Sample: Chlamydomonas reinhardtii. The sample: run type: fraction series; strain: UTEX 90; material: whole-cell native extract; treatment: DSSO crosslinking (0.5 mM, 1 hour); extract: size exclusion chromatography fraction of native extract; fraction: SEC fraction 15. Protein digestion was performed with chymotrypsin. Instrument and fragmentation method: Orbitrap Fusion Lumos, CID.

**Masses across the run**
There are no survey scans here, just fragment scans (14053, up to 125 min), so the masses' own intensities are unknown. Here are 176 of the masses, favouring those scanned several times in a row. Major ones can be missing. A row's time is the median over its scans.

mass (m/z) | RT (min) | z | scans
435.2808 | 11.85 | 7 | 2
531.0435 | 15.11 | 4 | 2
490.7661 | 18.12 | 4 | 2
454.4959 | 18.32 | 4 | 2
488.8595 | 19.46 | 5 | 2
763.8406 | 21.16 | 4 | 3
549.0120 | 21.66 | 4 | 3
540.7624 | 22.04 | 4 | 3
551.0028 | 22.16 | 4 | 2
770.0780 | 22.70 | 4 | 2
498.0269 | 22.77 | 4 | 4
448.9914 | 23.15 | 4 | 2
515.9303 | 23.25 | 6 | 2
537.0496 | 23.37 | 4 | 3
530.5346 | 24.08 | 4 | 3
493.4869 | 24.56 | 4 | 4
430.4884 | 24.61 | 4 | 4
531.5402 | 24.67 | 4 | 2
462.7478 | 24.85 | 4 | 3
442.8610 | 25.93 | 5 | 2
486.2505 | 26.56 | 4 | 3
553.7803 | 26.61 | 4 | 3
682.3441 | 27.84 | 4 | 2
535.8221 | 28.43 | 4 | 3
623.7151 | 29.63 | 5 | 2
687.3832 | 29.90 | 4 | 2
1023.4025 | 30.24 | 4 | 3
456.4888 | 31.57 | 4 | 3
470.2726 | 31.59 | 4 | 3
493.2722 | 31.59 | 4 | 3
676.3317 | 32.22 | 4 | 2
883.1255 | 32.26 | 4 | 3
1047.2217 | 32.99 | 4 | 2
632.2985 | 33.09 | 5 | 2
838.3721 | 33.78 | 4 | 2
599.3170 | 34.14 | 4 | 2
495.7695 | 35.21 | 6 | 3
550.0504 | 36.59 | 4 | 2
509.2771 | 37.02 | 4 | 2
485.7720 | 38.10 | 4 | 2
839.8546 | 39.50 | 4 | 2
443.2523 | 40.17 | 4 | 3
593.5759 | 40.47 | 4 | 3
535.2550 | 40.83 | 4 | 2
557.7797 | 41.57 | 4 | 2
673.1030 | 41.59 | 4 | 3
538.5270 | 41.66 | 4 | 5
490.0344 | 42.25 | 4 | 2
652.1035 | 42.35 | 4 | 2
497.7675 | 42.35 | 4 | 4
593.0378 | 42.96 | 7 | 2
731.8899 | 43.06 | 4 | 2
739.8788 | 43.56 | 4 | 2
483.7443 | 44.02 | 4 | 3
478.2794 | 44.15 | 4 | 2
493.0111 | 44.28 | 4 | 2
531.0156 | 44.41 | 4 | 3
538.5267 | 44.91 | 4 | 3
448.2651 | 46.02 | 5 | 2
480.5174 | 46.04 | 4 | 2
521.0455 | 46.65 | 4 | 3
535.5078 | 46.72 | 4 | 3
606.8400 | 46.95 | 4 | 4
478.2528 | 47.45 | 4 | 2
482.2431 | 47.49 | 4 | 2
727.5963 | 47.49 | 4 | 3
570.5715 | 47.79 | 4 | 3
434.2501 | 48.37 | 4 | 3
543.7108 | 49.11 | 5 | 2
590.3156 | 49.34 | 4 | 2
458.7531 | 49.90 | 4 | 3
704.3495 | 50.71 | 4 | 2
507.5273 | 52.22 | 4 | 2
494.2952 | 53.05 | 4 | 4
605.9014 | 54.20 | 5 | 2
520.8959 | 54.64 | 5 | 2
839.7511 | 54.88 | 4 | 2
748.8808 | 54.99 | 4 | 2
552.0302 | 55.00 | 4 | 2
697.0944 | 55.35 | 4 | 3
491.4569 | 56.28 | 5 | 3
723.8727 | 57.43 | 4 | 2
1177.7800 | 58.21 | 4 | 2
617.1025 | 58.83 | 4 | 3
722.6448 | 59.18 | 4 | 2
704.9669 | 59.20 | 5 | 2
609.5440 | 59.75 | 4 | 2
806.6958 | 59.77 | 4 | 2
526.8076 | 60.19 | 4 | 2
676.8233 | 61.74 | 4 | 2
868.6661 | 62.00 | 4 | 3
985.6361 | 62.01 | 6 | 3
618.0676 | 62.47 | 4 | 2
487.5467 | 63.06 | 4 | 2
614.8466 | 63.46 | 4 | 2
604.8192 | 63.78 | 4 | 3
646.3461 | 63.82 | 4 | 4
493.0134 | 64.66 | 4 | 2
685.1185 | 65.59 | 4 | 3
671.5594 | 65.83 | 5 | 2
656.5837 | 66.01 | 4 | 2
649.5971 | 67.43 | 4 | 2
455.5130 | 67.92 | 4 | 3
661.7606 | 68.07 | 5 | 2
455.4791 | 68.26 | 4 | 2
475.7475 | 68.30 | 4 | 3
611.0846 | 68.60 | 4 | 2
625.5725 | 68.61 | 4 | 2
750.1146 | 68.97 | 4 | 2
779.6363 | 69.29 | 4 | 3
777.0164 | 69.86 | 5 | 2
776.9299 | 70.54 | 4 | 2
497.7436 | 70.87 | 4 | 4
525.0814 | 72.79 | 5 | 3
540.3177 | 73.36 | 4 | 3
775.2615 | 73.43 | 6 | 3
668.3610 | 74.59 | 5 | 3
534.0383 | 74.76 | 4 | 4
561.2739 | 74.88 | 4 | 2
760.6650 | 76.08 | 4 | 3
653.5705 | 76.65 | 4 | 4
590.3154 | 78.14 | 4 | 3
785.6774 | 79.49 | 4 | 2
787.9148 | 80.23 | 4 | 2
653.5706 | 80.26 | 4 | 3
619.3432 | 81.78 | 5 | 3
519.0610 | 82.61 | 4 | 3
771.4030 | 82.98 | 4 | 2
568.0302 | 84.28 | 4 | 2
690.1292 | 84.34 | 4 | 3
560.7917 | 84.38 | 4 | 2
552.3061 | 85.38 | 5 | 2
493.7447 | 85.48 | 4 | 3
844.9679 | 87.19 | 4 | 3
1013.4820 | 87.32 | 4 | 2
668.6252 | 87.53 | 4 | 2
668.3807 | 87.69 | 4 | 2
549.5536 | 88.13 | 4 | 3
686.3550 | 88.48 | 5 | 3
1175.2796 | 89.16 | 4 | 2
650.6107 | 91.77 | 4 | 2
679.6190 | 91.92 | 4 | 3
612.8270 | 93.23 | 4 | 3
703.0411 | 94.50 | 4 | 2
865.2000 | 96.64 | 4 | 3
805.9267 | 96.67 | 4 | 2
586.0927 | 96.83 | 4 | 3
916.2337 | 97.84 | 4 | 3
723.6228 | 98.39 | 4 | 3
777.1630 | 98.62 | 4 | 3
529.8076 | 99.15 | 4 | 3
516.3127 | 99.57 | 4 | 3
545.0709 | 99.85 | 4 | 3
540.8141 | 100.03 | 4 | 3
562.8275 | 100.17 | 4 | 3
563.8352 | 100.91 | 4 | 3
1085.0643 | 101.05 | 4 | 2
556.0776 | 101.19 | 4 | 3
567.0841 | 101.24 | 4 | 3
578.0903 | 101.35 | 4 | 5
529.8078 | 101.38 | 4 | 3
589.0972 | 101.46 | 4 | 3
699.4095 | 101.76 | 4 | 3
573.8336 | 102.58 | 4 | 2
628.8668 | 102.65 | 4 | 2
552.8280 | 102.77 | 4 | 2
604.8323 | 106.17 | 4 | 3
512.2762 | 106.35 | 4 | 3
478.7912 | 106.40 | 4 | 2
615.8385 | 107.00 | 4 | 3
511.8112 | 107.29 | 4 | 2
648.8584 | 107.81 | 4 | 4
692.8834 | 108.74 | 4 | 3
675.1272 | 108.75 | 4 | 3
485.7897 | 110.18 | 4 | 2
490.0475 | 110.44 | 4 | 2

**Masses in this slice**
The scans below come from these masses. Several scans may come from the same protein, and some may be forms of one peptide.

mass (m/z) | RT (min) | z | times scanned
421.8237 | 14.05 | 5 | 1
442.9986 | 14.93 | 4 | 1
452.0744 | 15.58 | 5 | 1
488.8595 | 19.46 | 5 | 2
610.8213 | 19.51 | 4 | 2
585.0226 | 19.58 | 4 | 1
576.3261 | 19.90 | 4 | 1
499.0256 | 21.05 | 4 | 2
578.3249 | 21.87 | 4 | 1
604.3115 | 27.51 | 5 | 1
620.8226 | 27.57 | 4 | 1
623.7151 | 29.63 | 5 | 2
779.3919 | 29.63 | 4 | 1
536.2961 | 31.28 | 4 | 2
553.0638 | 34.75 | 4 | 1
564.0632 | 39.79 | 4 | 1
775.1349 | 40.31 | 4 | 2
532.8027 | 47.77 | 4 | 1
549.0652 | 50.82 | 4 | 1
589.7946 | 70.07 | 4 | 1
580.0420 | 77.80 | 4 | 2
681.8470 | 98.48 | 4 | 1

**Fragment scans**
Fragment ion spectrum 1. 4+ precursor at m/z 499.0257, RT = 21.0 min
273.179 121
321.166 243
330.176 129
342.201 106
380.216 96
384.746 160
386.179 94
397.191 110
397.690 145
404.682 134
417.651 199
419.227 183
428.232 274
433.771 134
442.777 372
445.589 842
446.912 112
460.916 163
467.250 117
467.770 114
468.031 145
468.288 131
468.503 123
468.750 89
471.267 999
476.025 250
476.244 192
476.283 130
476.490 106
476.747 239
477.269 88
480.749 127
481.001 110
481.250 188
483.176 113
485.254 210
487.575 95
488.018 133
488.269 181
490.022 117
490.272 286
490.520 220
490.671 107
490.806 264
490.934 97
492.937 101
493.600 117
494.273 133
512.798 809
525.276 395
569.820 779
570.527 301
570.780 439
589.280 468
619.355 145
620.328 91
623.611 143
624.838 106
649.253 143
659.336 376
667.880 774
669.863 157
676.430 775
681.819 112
Best hit: KKEDGTPVNPAVPDRRTL, probable
Labelled peaks: y4(2+) (273.179), b6-H2O(2+) (321.166), y9(3+) (342.201), y10(3+) (380.216), b8-H2O(2+) (419.227), b8(2+) (428.232), y12(3+) (445.589), b9-H2O(2+) (476.244), b9(2+) (485.254), y9(2+) (512.798), y10(2+) (569.820), y11(2+) (619.355), b6 (659.336), y12(2+) (667.880)

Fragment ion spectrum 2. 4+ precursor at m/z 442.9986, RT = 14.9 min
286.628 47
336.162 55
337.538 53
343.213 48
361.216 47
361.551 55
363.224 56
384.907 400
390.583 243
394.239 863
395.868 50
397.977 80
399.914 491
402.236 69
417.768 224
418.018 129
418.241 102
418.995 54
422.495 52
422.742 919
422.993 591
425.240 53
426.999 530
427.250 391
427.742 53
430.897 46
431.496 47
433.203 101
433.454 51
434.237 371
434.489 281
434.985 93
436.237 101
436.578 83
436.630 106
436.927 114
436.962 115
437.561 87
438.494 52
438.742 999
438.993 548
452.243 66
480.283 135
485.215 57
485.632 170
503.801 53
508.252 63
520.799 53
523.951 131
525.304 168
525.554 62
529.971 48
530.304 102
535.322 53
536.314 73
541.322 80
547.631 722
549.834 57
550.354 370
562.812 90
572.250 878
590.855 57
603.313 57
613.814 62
Best hit: KASKKQIKDAVSRM(ox)Y, confident
Labelled peaks: y4(2+) (286.628), y5(2+) (336.162), b9(3+) (343.213), b11(3+) (399.914), p-CH4SO(4+) (426.999), p-CH4SO(4+) iso1 (427.250), p-H2O(4+) (438.494), p-NH3(4+) (438.742), p-NH3(4+) iso1 (438.993), y11(3+) (452.243), y3 (485.215), y4-CH4SO (508.252), y13(3+) (523.951), b14(3+) (529.971), b10-NH3(2+) (541.322), y14(3+) (547.631), b10(2+) (549.834), y4 (572.250), b11-NH3(2+) (590.855), y10(2+) (613.814)

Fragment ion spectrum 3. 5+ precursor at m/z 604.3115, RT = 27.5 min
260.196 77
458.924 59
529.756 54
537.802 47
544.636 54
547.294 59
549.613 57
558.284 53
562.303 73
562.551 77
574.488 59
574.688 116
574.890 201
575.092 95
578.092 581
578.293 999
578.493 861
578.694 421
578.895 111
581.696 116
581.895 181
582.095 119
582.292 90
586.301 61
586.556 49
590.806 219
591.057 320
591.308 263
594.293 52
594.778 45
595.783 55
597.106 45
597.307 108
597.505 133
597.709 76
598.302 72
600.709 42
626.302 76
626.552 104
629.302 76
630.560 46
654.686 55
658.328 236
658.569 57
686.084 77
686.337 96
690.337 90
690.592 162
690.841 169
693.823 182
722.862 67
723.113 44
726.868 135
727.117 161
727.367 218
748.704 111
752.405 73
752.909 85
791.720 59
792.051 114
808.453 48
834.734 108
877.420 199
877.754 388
Best hit: RFAPGEDREAQEKETRLTEEEQKKL, probable
Labelled peaks: y2 (260.196), y11(3+) (458.924), b9(2+) (529.756), y13(3+) (544.636), p-H2O(5+) (600.709), b11(2+) (629.302), b6 (658.328), b12(2+) (693.823), b19(3+) (748.704), y12(2+) (752.405), y12(2+) iso1 (752.909), b20(3+) (791.720), b20(3+) iso1 (792.051), b21(3+) (834.734), b22(3+) (877.420), b22(3+) iso1 (877.754)

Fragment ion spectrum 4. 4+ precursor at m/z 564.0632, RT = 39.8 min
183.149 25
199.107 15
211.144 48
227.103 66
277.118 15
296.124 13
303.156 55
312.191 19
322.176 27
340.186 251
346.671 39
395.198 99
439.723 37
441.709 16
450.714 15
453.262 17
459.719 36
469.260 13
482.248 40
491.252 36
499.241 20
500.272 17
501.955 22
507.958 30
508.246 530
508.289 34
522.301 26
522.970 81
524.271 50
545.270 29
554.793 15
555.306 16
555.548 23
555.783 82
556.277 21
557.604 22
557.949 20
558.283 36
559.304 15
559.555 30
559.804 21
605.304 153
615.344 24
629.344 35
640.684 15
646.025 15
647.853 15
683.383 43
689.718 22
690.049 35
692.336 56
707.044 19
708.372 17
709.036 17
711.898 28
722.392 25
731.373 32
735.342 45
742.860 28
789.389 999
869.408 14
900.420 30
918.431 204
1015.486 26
Best hit: AERNIARQVAANKVSVPDKW isolated at M+1, likely
Labelled peaks: b14(3+) (507.958), b14(3+) iso1 (508.289), y4 (545.270), b10(2+) (555.306), p-H2O(4+) (559.304), p-NH3(4+) (559.555), p-NH3(4+) iso1 (559.804), b18(3+) (640.684), b12(2+) (647.853), b19(3+) (683.383), b13(2+) (711.898), y6 (731.373)

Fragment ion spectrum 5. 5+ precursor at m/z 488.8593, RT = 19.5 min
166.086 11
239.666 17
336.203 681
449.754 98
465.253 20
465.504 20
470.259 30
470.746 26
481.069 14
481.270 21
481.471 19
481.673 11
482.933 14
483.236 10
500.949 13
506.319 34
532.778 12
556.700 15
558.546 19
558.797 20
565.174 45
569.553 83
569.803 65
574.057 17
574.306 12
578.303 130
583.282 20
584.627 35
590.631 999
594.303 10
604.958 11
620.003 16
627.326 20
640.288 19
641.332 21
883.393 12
Best hit: AREPENADKTAKAKGSDLRVHF, possible
Labelled peaks: y1 (166.086), y5(2+) (336.203), int LRVH (506.319), b5 (583.282), b17(3+) (590.631), y17(3+) (620.003), b8 (883.393)

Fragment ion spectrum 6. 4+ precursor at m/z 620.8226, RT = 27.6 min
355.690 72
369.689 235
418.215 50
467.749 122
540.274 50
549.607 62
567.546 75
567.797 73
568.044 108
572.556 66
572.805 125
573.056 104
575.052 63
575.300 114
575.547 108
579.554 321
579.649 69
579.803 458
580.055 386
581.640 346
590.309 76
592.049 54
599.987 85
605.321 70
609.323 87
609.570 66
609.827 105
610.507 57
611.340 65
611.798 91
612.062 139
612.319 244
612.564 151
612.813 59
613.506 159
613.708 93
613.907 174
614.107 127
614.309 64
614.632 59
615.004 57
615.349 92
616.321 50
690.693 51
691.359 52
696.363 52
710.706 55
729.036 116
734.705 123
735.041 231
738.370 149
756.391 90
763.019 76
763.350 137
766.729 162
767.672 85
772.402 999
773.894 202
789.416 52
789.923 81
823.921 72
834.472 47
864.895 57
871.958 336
Best hit: VNHKC(cam)VPVGDKSSTHQKALDLF, probable
Labelled peaks: b6(2+) (369.689), b7(2+) (418.215), b8(2+) (467.749), b15(3+) (549.607), y20(4+) (567.546), y20(4+) iso1 (567.797), y20(4+) iso2 (568.044), y16(3+) (581.640), p-H2O(4+) (616.321), b19(3+) (696.363), y19(3+) (710.706), b20(3+) (734.705), b20(3+) iso1 (735.041), b6 (738.370), y20(3+) (756.391), b21(3+) (772.402), y14(2+) (773.894), y7 (834.472), y16(2+) (871.958)

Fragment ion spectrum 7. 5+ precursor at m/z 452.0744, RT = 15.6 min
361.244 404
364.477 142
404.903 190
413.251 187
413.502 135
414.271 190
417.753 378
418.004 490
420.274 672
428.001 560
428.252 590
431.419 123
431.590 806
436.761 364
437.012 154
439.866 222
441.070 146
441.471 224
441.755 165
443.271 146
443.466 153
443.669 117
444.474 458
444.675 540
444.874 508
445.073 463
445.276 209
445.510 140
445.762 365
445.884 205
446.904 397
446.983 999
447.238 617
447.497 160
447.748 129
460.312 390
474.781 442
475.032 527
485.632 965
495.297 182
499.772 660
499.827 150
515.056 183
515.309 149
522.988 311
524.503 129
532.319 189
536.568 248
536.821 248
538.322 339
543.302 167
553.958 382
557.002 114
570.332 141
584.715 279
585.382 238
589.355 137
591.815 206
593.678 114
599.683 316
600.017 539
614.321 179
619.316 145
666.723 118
Best hit: AKNKERAAEKKKAITEVTKL, probable
Labelled peaks: y3 (361.244), y11(3+) (420.274), y4 (460.312), b9(2+) (499.772), b14(3+) (522.988), y5 (589.355), b16(3+) (599.683), b16(3+) iso1 (600.017)

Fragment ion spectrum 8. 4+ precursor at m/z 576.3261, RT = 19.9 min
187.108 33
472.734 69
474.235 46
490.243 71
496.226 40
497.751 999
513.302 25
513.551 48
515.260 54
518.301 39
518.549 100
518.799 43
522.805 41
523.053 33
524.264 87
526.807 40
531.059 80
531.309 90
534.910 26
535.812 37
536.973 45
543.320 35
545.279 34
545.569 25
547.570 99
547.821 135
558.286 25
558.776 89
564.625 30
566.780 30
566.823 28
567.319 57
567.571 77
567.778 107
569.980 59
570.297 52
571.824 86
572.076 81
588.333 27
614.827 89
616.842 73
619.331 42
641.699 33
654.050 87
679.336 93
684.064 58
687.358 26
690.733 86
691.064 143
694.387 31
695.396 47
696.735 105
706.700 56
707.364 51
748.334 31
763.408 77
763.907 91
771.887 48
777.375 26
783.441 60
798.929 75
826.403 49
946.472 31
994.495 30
Best hit: DVQTKKVNTLIRPDGQKKAY, probable
Labelled peaks: a2 (187.108), y18(4+) (522.805), y18(4+) iso1 (523.053), b14(3+) (536.973), y19(4+) (547.570), y19(4+) iso1 (547.821), p-H2O(4+) (571.824), p-NH3(4+) (572.076), y10(2+) (588.333), y17(3+) (654.050), b18(3+) (684.064), y6 (694.387), y12(2+) (695.396), y18(3+) (696.735)

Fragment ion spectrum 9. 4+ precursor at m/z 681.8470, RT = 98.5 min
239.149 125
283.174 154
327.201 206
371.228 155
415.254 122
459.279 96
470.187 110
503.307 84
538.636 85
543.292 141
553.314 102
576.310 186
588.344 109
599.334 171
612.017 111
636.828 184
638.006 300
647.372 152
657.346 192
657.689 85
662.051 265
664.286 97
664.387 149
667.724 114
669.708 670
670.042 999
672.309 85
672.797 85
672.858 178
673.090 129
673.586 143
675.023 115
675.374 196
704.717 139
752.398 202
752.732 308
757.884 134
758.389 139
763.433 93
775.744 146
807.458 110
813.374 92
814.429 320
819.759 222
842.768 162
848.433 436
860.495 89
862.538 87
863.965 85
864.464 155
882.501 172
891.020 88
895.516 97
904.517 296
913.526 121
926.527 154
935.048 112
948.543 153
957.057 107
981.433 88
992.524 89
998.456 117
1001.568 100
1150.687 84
Best hit: RNIKTIAEC(cam)LADELVNAAKGSSNSY, probable
Labelled peaks: int LVN (327.201), y4 (470.187), b14(3+) (543.292), b15(3+) (576.310), b17(3+) (638.006), b21(3+) (752.398), b21(3+) iso1 (752.732), b13(2+) (757.884), b13(2+) iso1 (758.389), y8 (813.374), b14(2+) (814.429), b24(3+) (848.433), b15(2+) (863.965), b15(2+) iso1 (864.464), y10-NH3 (981.433), y10 (998.456)

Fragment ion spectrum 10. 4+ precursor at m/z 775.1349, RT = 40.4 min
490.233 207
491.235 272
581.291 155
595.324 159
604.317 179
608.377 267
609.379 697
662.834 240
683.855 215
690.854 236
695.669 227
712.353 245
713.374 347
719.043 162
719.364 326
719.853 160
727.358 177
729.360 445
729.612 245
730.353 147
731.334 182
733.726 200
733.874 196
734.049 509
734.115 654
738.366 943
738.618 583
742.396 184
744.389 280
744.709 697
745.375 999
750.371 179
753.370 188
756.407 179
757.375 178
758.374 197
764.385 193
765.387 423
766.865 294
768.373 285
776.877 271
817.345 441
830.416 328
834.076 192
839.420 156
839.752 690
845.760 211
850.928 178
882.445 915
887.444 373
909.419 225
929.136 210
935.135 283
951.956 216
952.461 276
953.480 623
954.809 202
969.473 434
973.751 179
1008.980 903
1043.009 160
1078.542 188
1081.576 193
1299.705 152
Best hit: (pyro)-QGAVGRTTQAKNENNPSGQGRWPVKSAEF, probable
Labelled peaks: y5 (581.291), b13(2+) (662.834), b21(3+) (712.353), b14(2+) (719.853), y14-H2O(2+) (764.385), b15-NH3(2+) (768.373), b15(2+) (776.877), y15(2+) (830.416), b24(3+) (839.752), b9 (882.445), y16(2+) (887.444), b27(3+) (935.135), y17(2+) (951.956), b19-H2O(2+) (952.461), b10 (953.480), y18(2+) (1008.980), b11 (1081.576)

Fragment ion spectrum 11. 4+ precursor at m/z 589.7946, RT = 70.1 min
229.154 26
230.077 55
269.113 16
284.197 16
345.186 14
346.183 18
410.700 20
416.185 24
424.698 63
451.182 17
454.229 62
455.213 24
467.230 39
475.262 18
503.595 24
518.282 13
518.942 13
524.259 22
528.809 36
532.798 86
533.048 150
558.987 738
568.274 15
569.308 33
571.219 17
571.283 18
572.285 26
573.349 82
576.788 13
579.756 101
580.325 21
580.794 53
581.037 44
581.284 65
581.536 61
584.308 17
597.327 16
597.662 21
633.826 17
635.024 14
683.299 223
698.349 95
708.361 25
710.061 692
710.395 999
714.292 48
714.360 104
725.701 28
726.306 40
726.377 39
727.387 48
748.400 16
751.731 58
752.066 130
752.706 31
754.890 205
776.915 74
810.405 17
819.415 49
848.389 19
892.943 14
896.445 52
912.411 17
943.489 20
Best hit: TNNKNFEIEEWRDKVIGTY, probable
Labelled peaks: b7-NH3(2+) (416.185), b7(2+) (424.698), y12(3+) (503.595), y9(2+) (569.308), b5 (572.285), y10(2+) (633.826), y11(2+) (698.349), y17(3+) (714.360), b18(3+) (725.701), y12(2+) (754.890), y13-H2O(2+) (810.405), y13(2+) (819.415), b7 (848.389), y14(2+) (892.943)

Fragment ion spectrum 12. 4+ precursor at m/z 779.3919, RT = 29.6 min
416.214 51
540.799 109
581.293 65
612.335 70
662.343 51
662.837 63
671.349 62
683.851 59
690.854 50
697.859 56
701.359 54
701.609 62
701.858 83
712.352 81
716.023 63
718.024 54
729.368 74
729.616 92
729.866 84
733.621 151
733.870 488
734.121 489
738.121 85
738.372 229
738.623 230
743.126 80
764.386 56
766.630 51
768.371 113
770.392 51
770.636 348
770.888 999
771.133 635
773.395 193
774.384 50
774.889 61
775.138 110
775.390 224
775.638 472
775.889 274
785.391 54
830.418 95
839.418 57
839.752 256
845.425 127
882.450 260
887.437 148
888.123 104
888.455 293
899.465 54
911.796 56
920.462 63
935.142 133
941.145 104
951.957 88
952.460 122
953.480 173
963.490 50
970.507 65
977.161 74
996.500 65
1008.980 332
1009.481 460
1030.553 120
Relative to scan 10, the neutral mass is about 17.03 Da heavier. Recurring here: that scan's y5, y15(2+), y16(2+), y17(2+) and y18(2+). Moved by the same mass, divided by the ion's charge: that scan's b9 to 899.465, b10 to 970.507, b13(2+) to 671.349, b15(2+) to 785.391, b21(3+) to 718.024.
Best hit: QGAVGRTTQAKNENNPSGQGRWPVKSAEF, probable
Labelled peaks: int KSAE (416.214), b11-H2O(2+) (540.799), y5 (581.293), int PVKSAE (612.335), b13-NH3(2+) (662.837), b13(2+) (671.349), b21(3+) (718.024), y14-H2O(2+) (764.386), y14(2+) (773.395), p-H2O(4+) (774.889), p-NH3(4+) (775.138), p-NH3(4+) iso1 (775.390), p-NH3(4+) iso2 (775.638), p-NH3(4+) iso3 (775.889), b15(2+) (785.391), y15(2+) (830.418), b24(3+) (845.425), b9-NH3 (882.450), y16(2+) (887.437), b25(3+) (888.123), b25(3+) iso1 (888.455), b9 (899.465), y25(3+) (920.462), y17(2+) (951.957), y17(2+) iso1 (952.460), y26(3+) (953.480), y8 (963.490), b10 (970.507), y27(3+) (977.161), y18(2+) (1008.980), y18(2+) iso1 (1009.481)

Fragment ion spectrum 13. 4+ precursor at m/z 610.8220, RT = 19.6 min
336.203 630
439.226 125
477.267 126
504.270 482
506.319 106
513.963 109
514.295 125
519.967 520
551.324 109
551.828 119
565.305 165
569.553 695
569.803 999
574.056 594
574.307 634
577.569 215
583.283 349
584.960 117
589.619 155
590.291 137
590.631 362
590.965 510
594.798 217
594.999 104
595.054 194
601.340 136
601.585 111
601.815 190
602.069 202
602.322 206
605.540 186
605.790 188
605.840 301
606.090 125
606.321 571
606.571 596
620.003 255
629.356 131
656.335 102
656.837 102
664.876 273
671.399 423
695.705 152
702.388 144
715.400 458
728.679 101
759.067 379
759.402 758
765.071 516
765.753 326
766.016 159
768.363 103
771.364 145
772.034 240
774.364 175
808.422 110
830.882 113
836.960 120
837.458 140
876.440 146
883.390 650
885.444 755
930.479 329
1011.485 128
Best hit: AREPENADKTAKAKGSDLRVHF, probable
Labelled peaks: y5(2+) (336.203), y13(3+) (477.267), b14(3+) (504.270), int LRVH (506.319), y14(3+) (519.967), y10(2+) (565.305), b5 (583.283), b17(3+) (590.631), b17(3+) iso1 (590.965), p-H2O(4+) (606.321), p-NH3(4+) (606.571), y17(3+) (620.003), y11(2+) (629.356), b12(2+) (656.335), b12(2+) iso1 (656.837), y12(2+) (664.876), y5 (671.399), y13(2+) (715.400), b21(3+) (759.067), b21(3+) iso1 (759.402), b7 (768.363), y15(2+) (836.960), y15(2+) iso1 (837.458), b17-H2O(2+) (876.440), b8 (883.390), b17(2+) (885.444), y8 (930.479), b9 (1011.485)

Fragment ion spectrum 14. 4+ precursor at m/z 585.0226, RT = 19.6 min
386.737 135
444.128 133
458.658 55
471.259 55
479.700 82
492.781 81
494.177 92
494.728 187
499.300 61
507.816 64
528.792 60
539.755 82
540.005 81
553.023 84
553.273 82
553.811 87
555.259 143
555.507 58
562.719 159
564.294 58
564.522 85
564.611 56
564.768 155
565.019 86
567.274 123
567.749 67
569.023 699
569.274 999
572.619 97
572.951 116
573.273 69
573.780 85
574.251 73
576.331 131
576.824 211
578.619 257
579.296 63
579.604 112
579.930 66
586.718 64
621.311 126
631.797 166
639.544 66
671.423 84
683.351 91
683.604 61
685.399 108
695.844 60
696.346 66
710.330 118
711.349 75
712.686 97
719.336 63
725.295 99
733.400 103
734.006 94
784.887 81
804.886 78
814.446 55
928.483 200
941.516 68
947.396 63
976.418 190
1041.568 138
Best hit: HASQGDRNPVAEKSLRDM(ox)M(ox)Y, probable
Labelled peaks: b11(2+) (567.274), p-CH4SO(4+) (569.023), p-CH4SO(4+) iso1 (569.274), b17(3+) (621.311), b12(2+) (631.797), b13(2+) (695.844), b13(2+) iso1 (696.346), y18(3+) (710.330), b19(3+) (719.336), y19(3+) (734.006), y7 (947.396)

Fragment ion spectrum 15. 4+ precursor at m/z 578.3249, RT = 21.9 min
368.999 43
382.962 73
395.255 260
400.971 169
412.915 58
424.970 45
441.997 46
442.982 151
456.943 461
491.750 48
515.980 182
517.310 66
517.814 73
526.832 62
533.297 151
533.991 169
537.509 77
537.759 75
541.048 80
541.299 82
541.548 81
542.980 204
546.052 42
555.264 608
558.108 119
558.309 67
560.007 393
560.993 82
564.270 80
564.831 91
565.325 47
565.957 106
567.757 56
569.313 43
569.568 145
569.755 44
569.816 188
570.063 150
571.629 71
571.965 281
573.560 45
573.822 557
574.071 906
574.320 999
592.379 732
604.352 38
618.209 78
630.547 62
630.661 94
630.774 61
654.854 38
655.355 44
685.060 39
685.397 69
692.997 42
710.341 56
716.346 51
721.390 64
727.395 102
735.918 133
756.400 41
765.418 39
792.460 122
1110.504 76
Best hit: QENKVQIGDDPKVKRSVEKL, probable
Labelled peaks: y10(3+) (395.255), b10-H2O(2+) (555.264), y5-NH3 (558.309), b10(2+) (564.270), p-H2O(4+) (573.822), p-NH3(4+) (574.071), p-NH3(4+) iso1 (574.320), y10(2+) (592.379), y16(3+) (604.352), y18(3+) (685.060), y18(3+) iso1 (685.397), b6-NH3 (710.341), y13(2+) (735.918), y14(2+) (792.460), b10-NH3 (1110.504)

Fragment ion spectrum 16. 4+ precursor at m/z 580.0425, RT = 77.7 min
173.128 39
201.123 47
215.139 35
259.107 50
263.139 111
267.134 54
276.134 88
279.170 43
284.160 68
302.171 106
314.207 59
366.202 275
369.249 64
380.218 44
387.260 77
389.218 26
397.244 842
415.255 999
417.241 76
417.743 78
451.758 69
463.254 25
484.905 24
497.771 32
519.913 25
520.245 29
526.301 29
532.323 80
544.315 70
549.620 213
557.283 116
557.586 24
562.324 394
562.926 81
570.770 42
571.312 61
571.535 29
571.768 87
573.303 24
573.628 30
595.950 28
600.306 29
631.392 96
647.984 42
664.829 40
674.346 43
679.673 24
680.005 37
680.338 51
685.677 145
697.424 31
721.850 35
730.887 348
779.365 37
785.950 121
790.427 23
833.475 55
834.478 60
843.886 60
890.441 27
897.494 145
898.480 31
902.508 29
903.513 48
Best hit: KERLPDDMLTENDEVRLPF, probable
Labelled peaks: y2 (263.139), b13(3+) (519.913), b13(3+) iso1 (520.245), y4 (532.323), b14(3+) (562.926), b15(3+) (595.950), b10(2+) (600.306), y5 (631.392), b16(3+) (647.984), b11(2+) (664.829), b17(3+) (685.677), b12(2+) (721.850), b13(2+) (779.365), b14(2+) (843.886)

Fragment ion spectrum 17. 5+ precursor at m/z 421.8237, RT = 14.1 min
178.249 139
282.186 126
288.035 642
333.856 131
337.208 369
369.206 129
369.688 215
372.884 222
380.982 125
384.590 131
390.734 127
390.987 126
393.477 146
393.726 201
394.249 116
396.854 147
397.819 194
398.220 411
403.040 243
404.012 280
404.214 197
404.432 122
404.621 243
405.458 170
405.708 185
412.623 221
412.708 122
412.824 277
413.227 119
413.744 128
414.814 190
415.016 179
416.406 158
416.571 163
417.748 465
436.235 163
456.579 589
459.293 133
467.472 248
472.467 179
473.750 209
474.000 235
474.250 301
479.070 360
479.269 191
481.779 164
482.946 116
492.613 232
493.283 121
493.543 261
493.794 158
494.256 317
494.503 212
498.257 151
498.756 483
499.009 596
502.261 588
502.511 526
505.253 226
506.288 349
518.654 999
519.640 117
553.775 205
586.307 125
Relative to scan 6, the neutral mass is about 375.18 Da lighter. Recurring here: scan 6's b6(2+). Moved by the same mass, divided by the ion's charge: that scan's y7 to 459.293 (y4 here), y14(2+) to 586.307 (y11(2+) here), y16(3+) to 456.579 (y13(3+) here).
Best hit: VNHKC(cam)VPVGDKSSTHQKAL, probable
Labelled peaks: y9(3+) (333.856), b6(2+) (369.688), y8(2+) (436.235), y13(3+) (456.579), y4 (459.293), b4 (479.269), b10(2+) (553.775), y11(2+) (586.307)

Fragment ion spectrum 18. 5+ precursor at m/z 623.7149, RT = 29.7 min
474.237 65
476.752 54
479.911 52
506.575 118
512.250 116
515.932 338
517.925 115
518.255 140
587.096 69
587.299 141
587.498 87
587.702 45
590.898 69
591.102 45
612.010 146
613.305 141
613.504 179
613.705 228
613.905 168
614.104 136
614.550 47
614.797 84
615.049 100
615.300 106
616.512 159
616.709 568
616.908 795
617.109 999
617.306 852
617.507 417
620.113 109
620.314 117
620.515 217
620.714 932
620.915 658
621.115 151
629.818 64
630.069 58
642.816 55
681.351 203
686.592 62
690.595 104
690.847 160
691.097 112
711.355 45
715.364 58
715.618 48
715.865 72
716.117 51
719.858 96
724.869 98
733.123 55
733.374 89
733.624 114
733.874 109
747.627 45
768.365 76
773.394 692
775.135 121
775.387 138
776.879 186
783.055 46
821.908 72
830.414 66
Best hit: QGAVGRTTQAKNENNPSGQGRWPVKSAEF, possible
Labelled peaks: b10-H2O(2+) (476.752), y14(3+) (515.932), p-H2O(5+) (620.113), p-NH3(5+) (620.314), p-NH3(5+) iso1 (620.515), y12(2+) (681.351), y13-H2O(2+) (715.865), b14-NH3(2+) (719.858), y13(2+) (724.869), y14(2+) (773.394), b15-NH3(2+) (776.879), y15-NH3(2+) (821.908), y15(2+) (830.414)

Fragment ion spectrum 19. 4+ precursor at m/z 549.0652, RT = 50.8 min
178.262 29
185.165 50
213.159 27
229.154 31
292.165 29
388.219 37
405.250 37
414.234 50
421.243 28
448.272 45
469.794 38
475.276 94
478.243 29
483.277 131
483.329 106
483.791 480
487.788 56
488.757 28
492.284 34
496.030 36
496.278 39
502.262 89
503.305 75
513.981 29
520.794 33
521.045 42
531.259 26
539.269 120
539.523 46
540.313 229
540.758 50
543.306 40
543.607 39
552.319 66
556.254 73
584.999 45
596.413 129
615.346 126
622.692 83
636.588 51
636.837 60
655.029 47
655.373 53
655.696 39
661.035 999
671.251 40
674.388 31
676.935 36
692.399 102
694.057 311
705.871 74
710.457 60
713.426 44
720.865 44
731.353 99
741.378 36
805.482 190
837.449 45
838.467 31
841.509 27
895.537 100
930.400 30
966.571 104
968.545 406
Best hit: IVDLKASKKQIKDAVSRMY, probable
Labelled peaks: a2 (185.165), b2 (213.159), int KDAV (414.234), y17(4+) (496.030), y17(4+) iso1 (496.278), y18(4+) (520.794), y18(4+) iso1 (521.045), y4 (556.254), y15(3+) (584.999), y16(3+) (622.692), y17(3+) (661.035), b12(2+) (676.935), y18(3+) (694.057)

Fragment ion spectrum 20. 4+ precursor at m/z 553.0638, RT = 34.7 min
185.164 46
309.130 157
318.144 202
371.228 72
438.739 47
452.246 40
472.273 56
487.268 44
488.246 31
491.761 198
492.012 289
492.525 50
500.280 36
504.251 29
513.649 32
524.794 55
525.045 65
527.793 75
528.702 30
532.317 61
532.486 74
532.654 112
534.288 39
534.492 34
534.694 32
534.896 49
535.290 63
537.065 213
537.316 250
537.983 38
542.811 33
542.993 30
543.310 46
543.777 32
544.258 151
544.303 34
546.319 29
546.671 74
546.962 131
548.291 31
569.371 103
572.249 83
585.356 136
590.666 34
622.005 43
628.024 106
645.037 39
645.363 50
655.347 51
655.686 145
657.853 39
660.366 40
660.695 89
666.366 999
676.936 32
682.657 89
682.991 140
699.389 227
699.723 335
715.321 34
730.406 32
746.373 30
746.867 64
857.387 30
Compared with scan 19, the neutral mass is about 15.99 Da heavier. Recurring here: that scan's b12(2+). Shifted by that mass, divided by the ion's charge: that scan's y4 to 572.249, y16(3+) to 628.024, y17(3+) to 666.366, y18(3+) to 699.389, y18(4+) to 524.794.
Best hit: IVDLKASKKQIKDAVSRM(ox)Y, confident
Labelled peaks: a2 (185.164), b10(3+) (371.228), y11(3+) (452.246), b14(3+) (513.649), y18(4+) (524.794), y18(4+) iso1 (525.045), p-CH4SO(4+) (537.065), p-CH4SO(4+) iso1 (537.316), b15(3+) (546.671), b5 (569.371), y4 (572.249), y16(3+) (628.024), y17(3+) (666.366), b12(2+) (676.936), y18(3+) (699.389), y18(3+) iso1 (699.723), y7 (857.387)

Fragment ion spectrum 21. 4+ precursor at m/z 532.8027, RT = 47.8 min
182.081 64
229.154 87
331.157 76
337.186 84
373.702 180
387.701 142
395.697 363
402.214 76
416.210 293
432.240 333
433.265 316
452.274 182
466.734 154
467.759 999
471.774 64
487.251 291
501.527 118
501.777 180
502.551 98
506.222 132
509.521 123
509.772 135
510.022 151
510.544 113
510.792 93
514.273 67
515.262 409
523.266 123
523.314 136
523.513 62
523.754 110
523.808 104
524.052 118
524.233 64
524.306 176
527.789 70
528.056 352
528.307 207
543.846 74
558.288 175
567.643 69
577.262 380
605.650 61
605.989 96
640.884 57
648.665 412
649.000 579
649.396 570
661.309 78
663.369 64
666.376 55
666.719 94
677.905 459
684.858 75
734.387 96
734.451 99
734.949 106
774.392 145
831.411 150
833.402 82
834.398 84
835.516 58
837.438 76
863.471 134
Best hit: SSRVAC(cam)IGPNGAGKSTLIKVL, probable
Labelled peaks: b6(2+) (331.157), b7(2+) (387.701), b8(2+) (416.210), y13(3+) (433.265), y14(3+) (452.274), b16(3+) (515.262), y11(2+) (543.846), y13-NH3(2+) (640.884), y13(2+) (649.396), b6 (661.309), b20(3+) (666.376), y14(2+) (677.905), y15(2+) (734.451), y15(2+) iso1 (734.949), b7 (774.392), b8 (831.411)

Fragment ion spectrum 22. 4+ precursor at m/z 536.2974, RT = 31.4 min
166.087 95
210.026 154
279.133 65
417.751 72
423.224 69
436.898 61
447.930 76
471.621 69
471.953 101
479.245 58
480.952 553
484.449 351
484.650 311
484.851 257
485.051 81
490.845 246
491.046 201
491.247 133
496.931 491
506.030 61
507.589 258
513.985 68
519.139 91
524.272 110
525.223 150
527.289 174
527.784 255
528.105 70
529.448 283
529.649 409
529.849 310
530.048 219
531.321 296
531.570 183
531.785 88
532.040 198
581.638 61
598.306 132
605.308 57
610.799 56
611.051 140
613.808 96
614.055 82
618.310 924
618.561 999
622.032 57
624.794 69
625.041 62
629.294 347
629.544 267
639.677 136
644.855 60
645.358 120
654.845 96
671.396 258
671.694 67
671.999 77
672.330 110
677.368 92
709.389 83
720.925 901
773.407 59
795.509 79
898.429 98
Best hit: IIRSINHPEEVQETVHKL, possible
Labelled peaks: b7(2+) (417.751), y11(3+) (436.898), p-NH3(4+) (532.040), b11(2+) (644.855), y11(2+) (654.845), y6-NH3 (709.389), b13(2+) (773.407)

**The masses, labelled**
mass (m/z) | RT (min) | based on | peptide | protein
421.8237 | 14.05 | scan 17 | VNHKC(cam)VPVGDKSSTHQKAL | Glucosamine/galactosamine-6-phosphate isomerase domain-containing protein (A0A2K3DH97)
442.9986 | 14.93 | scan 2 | KASKKQIKDAVSRM(ox)Y | Large ribosomal subunit protein uL23c (A8J239)
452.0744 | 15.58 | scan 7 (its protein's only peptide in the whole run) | AKNKERAAEKKKAITEVTKL | rRNA processing protein EBP2 (A8IU94) (rests on one peptide)
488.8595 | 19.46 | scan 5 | AREPENADKTAKAKGSDLRVHF (uncertain) | Uncharacterized protein (A8HS59), if the peptide is right
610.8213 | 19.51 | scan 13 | AREPENADKTAKAKGSDLRVHF | Uncharacterized protein (A8HS59)
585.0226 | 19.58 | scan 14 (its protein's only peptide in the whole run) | HASQGDRNPVAEKSLRDM(ox)M(ox)Y | IFT172 (rests on one peptide)
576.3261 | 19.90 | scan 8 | DVQTKKVNTLIRPDGQKKAY | Large ribosomal subunit protein uL23c (A8J239)
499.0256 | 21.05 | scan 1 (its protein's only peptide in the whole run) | KKEDGTPVNPAVPDRRTL | Signal recognition particle 19 kDa protein (A0A2K3E1M9) (rests on one peptide)
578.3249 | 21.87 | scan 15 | QENKVQIGDDPKVKRSVEKL | Elongation factor 3 (A8ISZ1)
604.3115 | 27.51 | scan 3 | RFAPGEDREAQEKETRLTEEEQKKL | Elongation factor 3 (A8ISZ1)
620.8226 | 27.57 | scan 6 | VNHKC(cam)VPVGDKSSTHQKALDLF | Glucosamine/galactosamine-6-phosphate isomerase domain-containing protein (A0A2K3DH97)
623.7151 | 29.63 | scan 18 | QGAVGRTTQAKNENNPSGQGRWPVKSAEF (uncertain) | Uncharacterized protein (A8HS59), if the peptide is right
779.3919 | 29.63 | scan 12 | QGAVGRTTQAKNENNPSGQGRWPVKSAEF | Uncharacterized protein (A8HS59)
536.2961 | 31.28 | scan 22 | IIRSINHPEEVQETVHKL (uncertain) | Elongation factor 3 (A8ISZ1), if the peptide is right
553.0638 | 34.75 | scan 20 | IVDLKASKKQIKDAVSRM(ox)Y | Large ribosomal subunit protein uL23c (A8J239)
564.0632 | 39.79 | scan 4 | AERNIARQVAANKVSVPDKW isolated at M+1 (uncertain) | ATP-dependent Clp protease proteolytic subunit (A8IH07), if the peptide is right
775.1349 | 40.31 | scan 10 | (pyro)-QGAVGRTTQAKNENNPSGQGRWPVKSAEF | Uncharacterized protein (A8HS59)
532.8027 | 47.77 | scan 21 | SSRVAC(cam)IGPNGAGKSTLIKVL | Elongation factor 3 (A8ISZ1)
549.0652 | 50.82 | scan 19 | IVDLKASKKQIKDAVSRMY | Large ribosomal subunit protein uL23c (A8J239)
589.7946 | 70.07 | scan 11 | TNNKNFEIEEWRDKVIGTY | Elongation factor 3 (A8ISZ1)
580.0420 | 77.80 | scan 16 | KERLPDDMLTENDEVRLPF | ATP-dependent Clp protease proteolytic subunit (A8IH07)
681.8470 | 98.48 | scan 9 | RNIKTIAEC(cam)LADELVNAAKGSSNSY | Small ribosomal subunit protein uS7 domain-containing protein (A0A2K3DQA6)

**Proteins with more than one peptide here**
- Scans 2, 8, 19 and 20: 3 peptides of Large ribosomal subunit protein uL23c (CHLRE_06g282500v5, A8J239). These scans cover residues 90-128 of its 147 residues.
- Scans 3, 11, 15 and 21: 4 peptides of Elongation factor 3 (CHLRE_04g222700v5, A8ISZ1). These scans cover residues 386-404, 715-735 and 780-824 of its 1053 residues. Scan 22 may belong here too.
- Scans 6 and 17: 2 peptides of Glucosamine/galactosamine-6-phosphate isomerase domain-containing protein (CHLRE_08g370650v5, A0A2K3DH97). These scans cover residues 144-165 of its 345 residues.
- Scans 10, 12 and 13: 2 peptides of Uncharacterized protein (CHLRE_13g568900v5, A8HS59). These scans cover residues 5-26 and 64-92 of its 186 residues. Scans 5 and 18 may belong here too.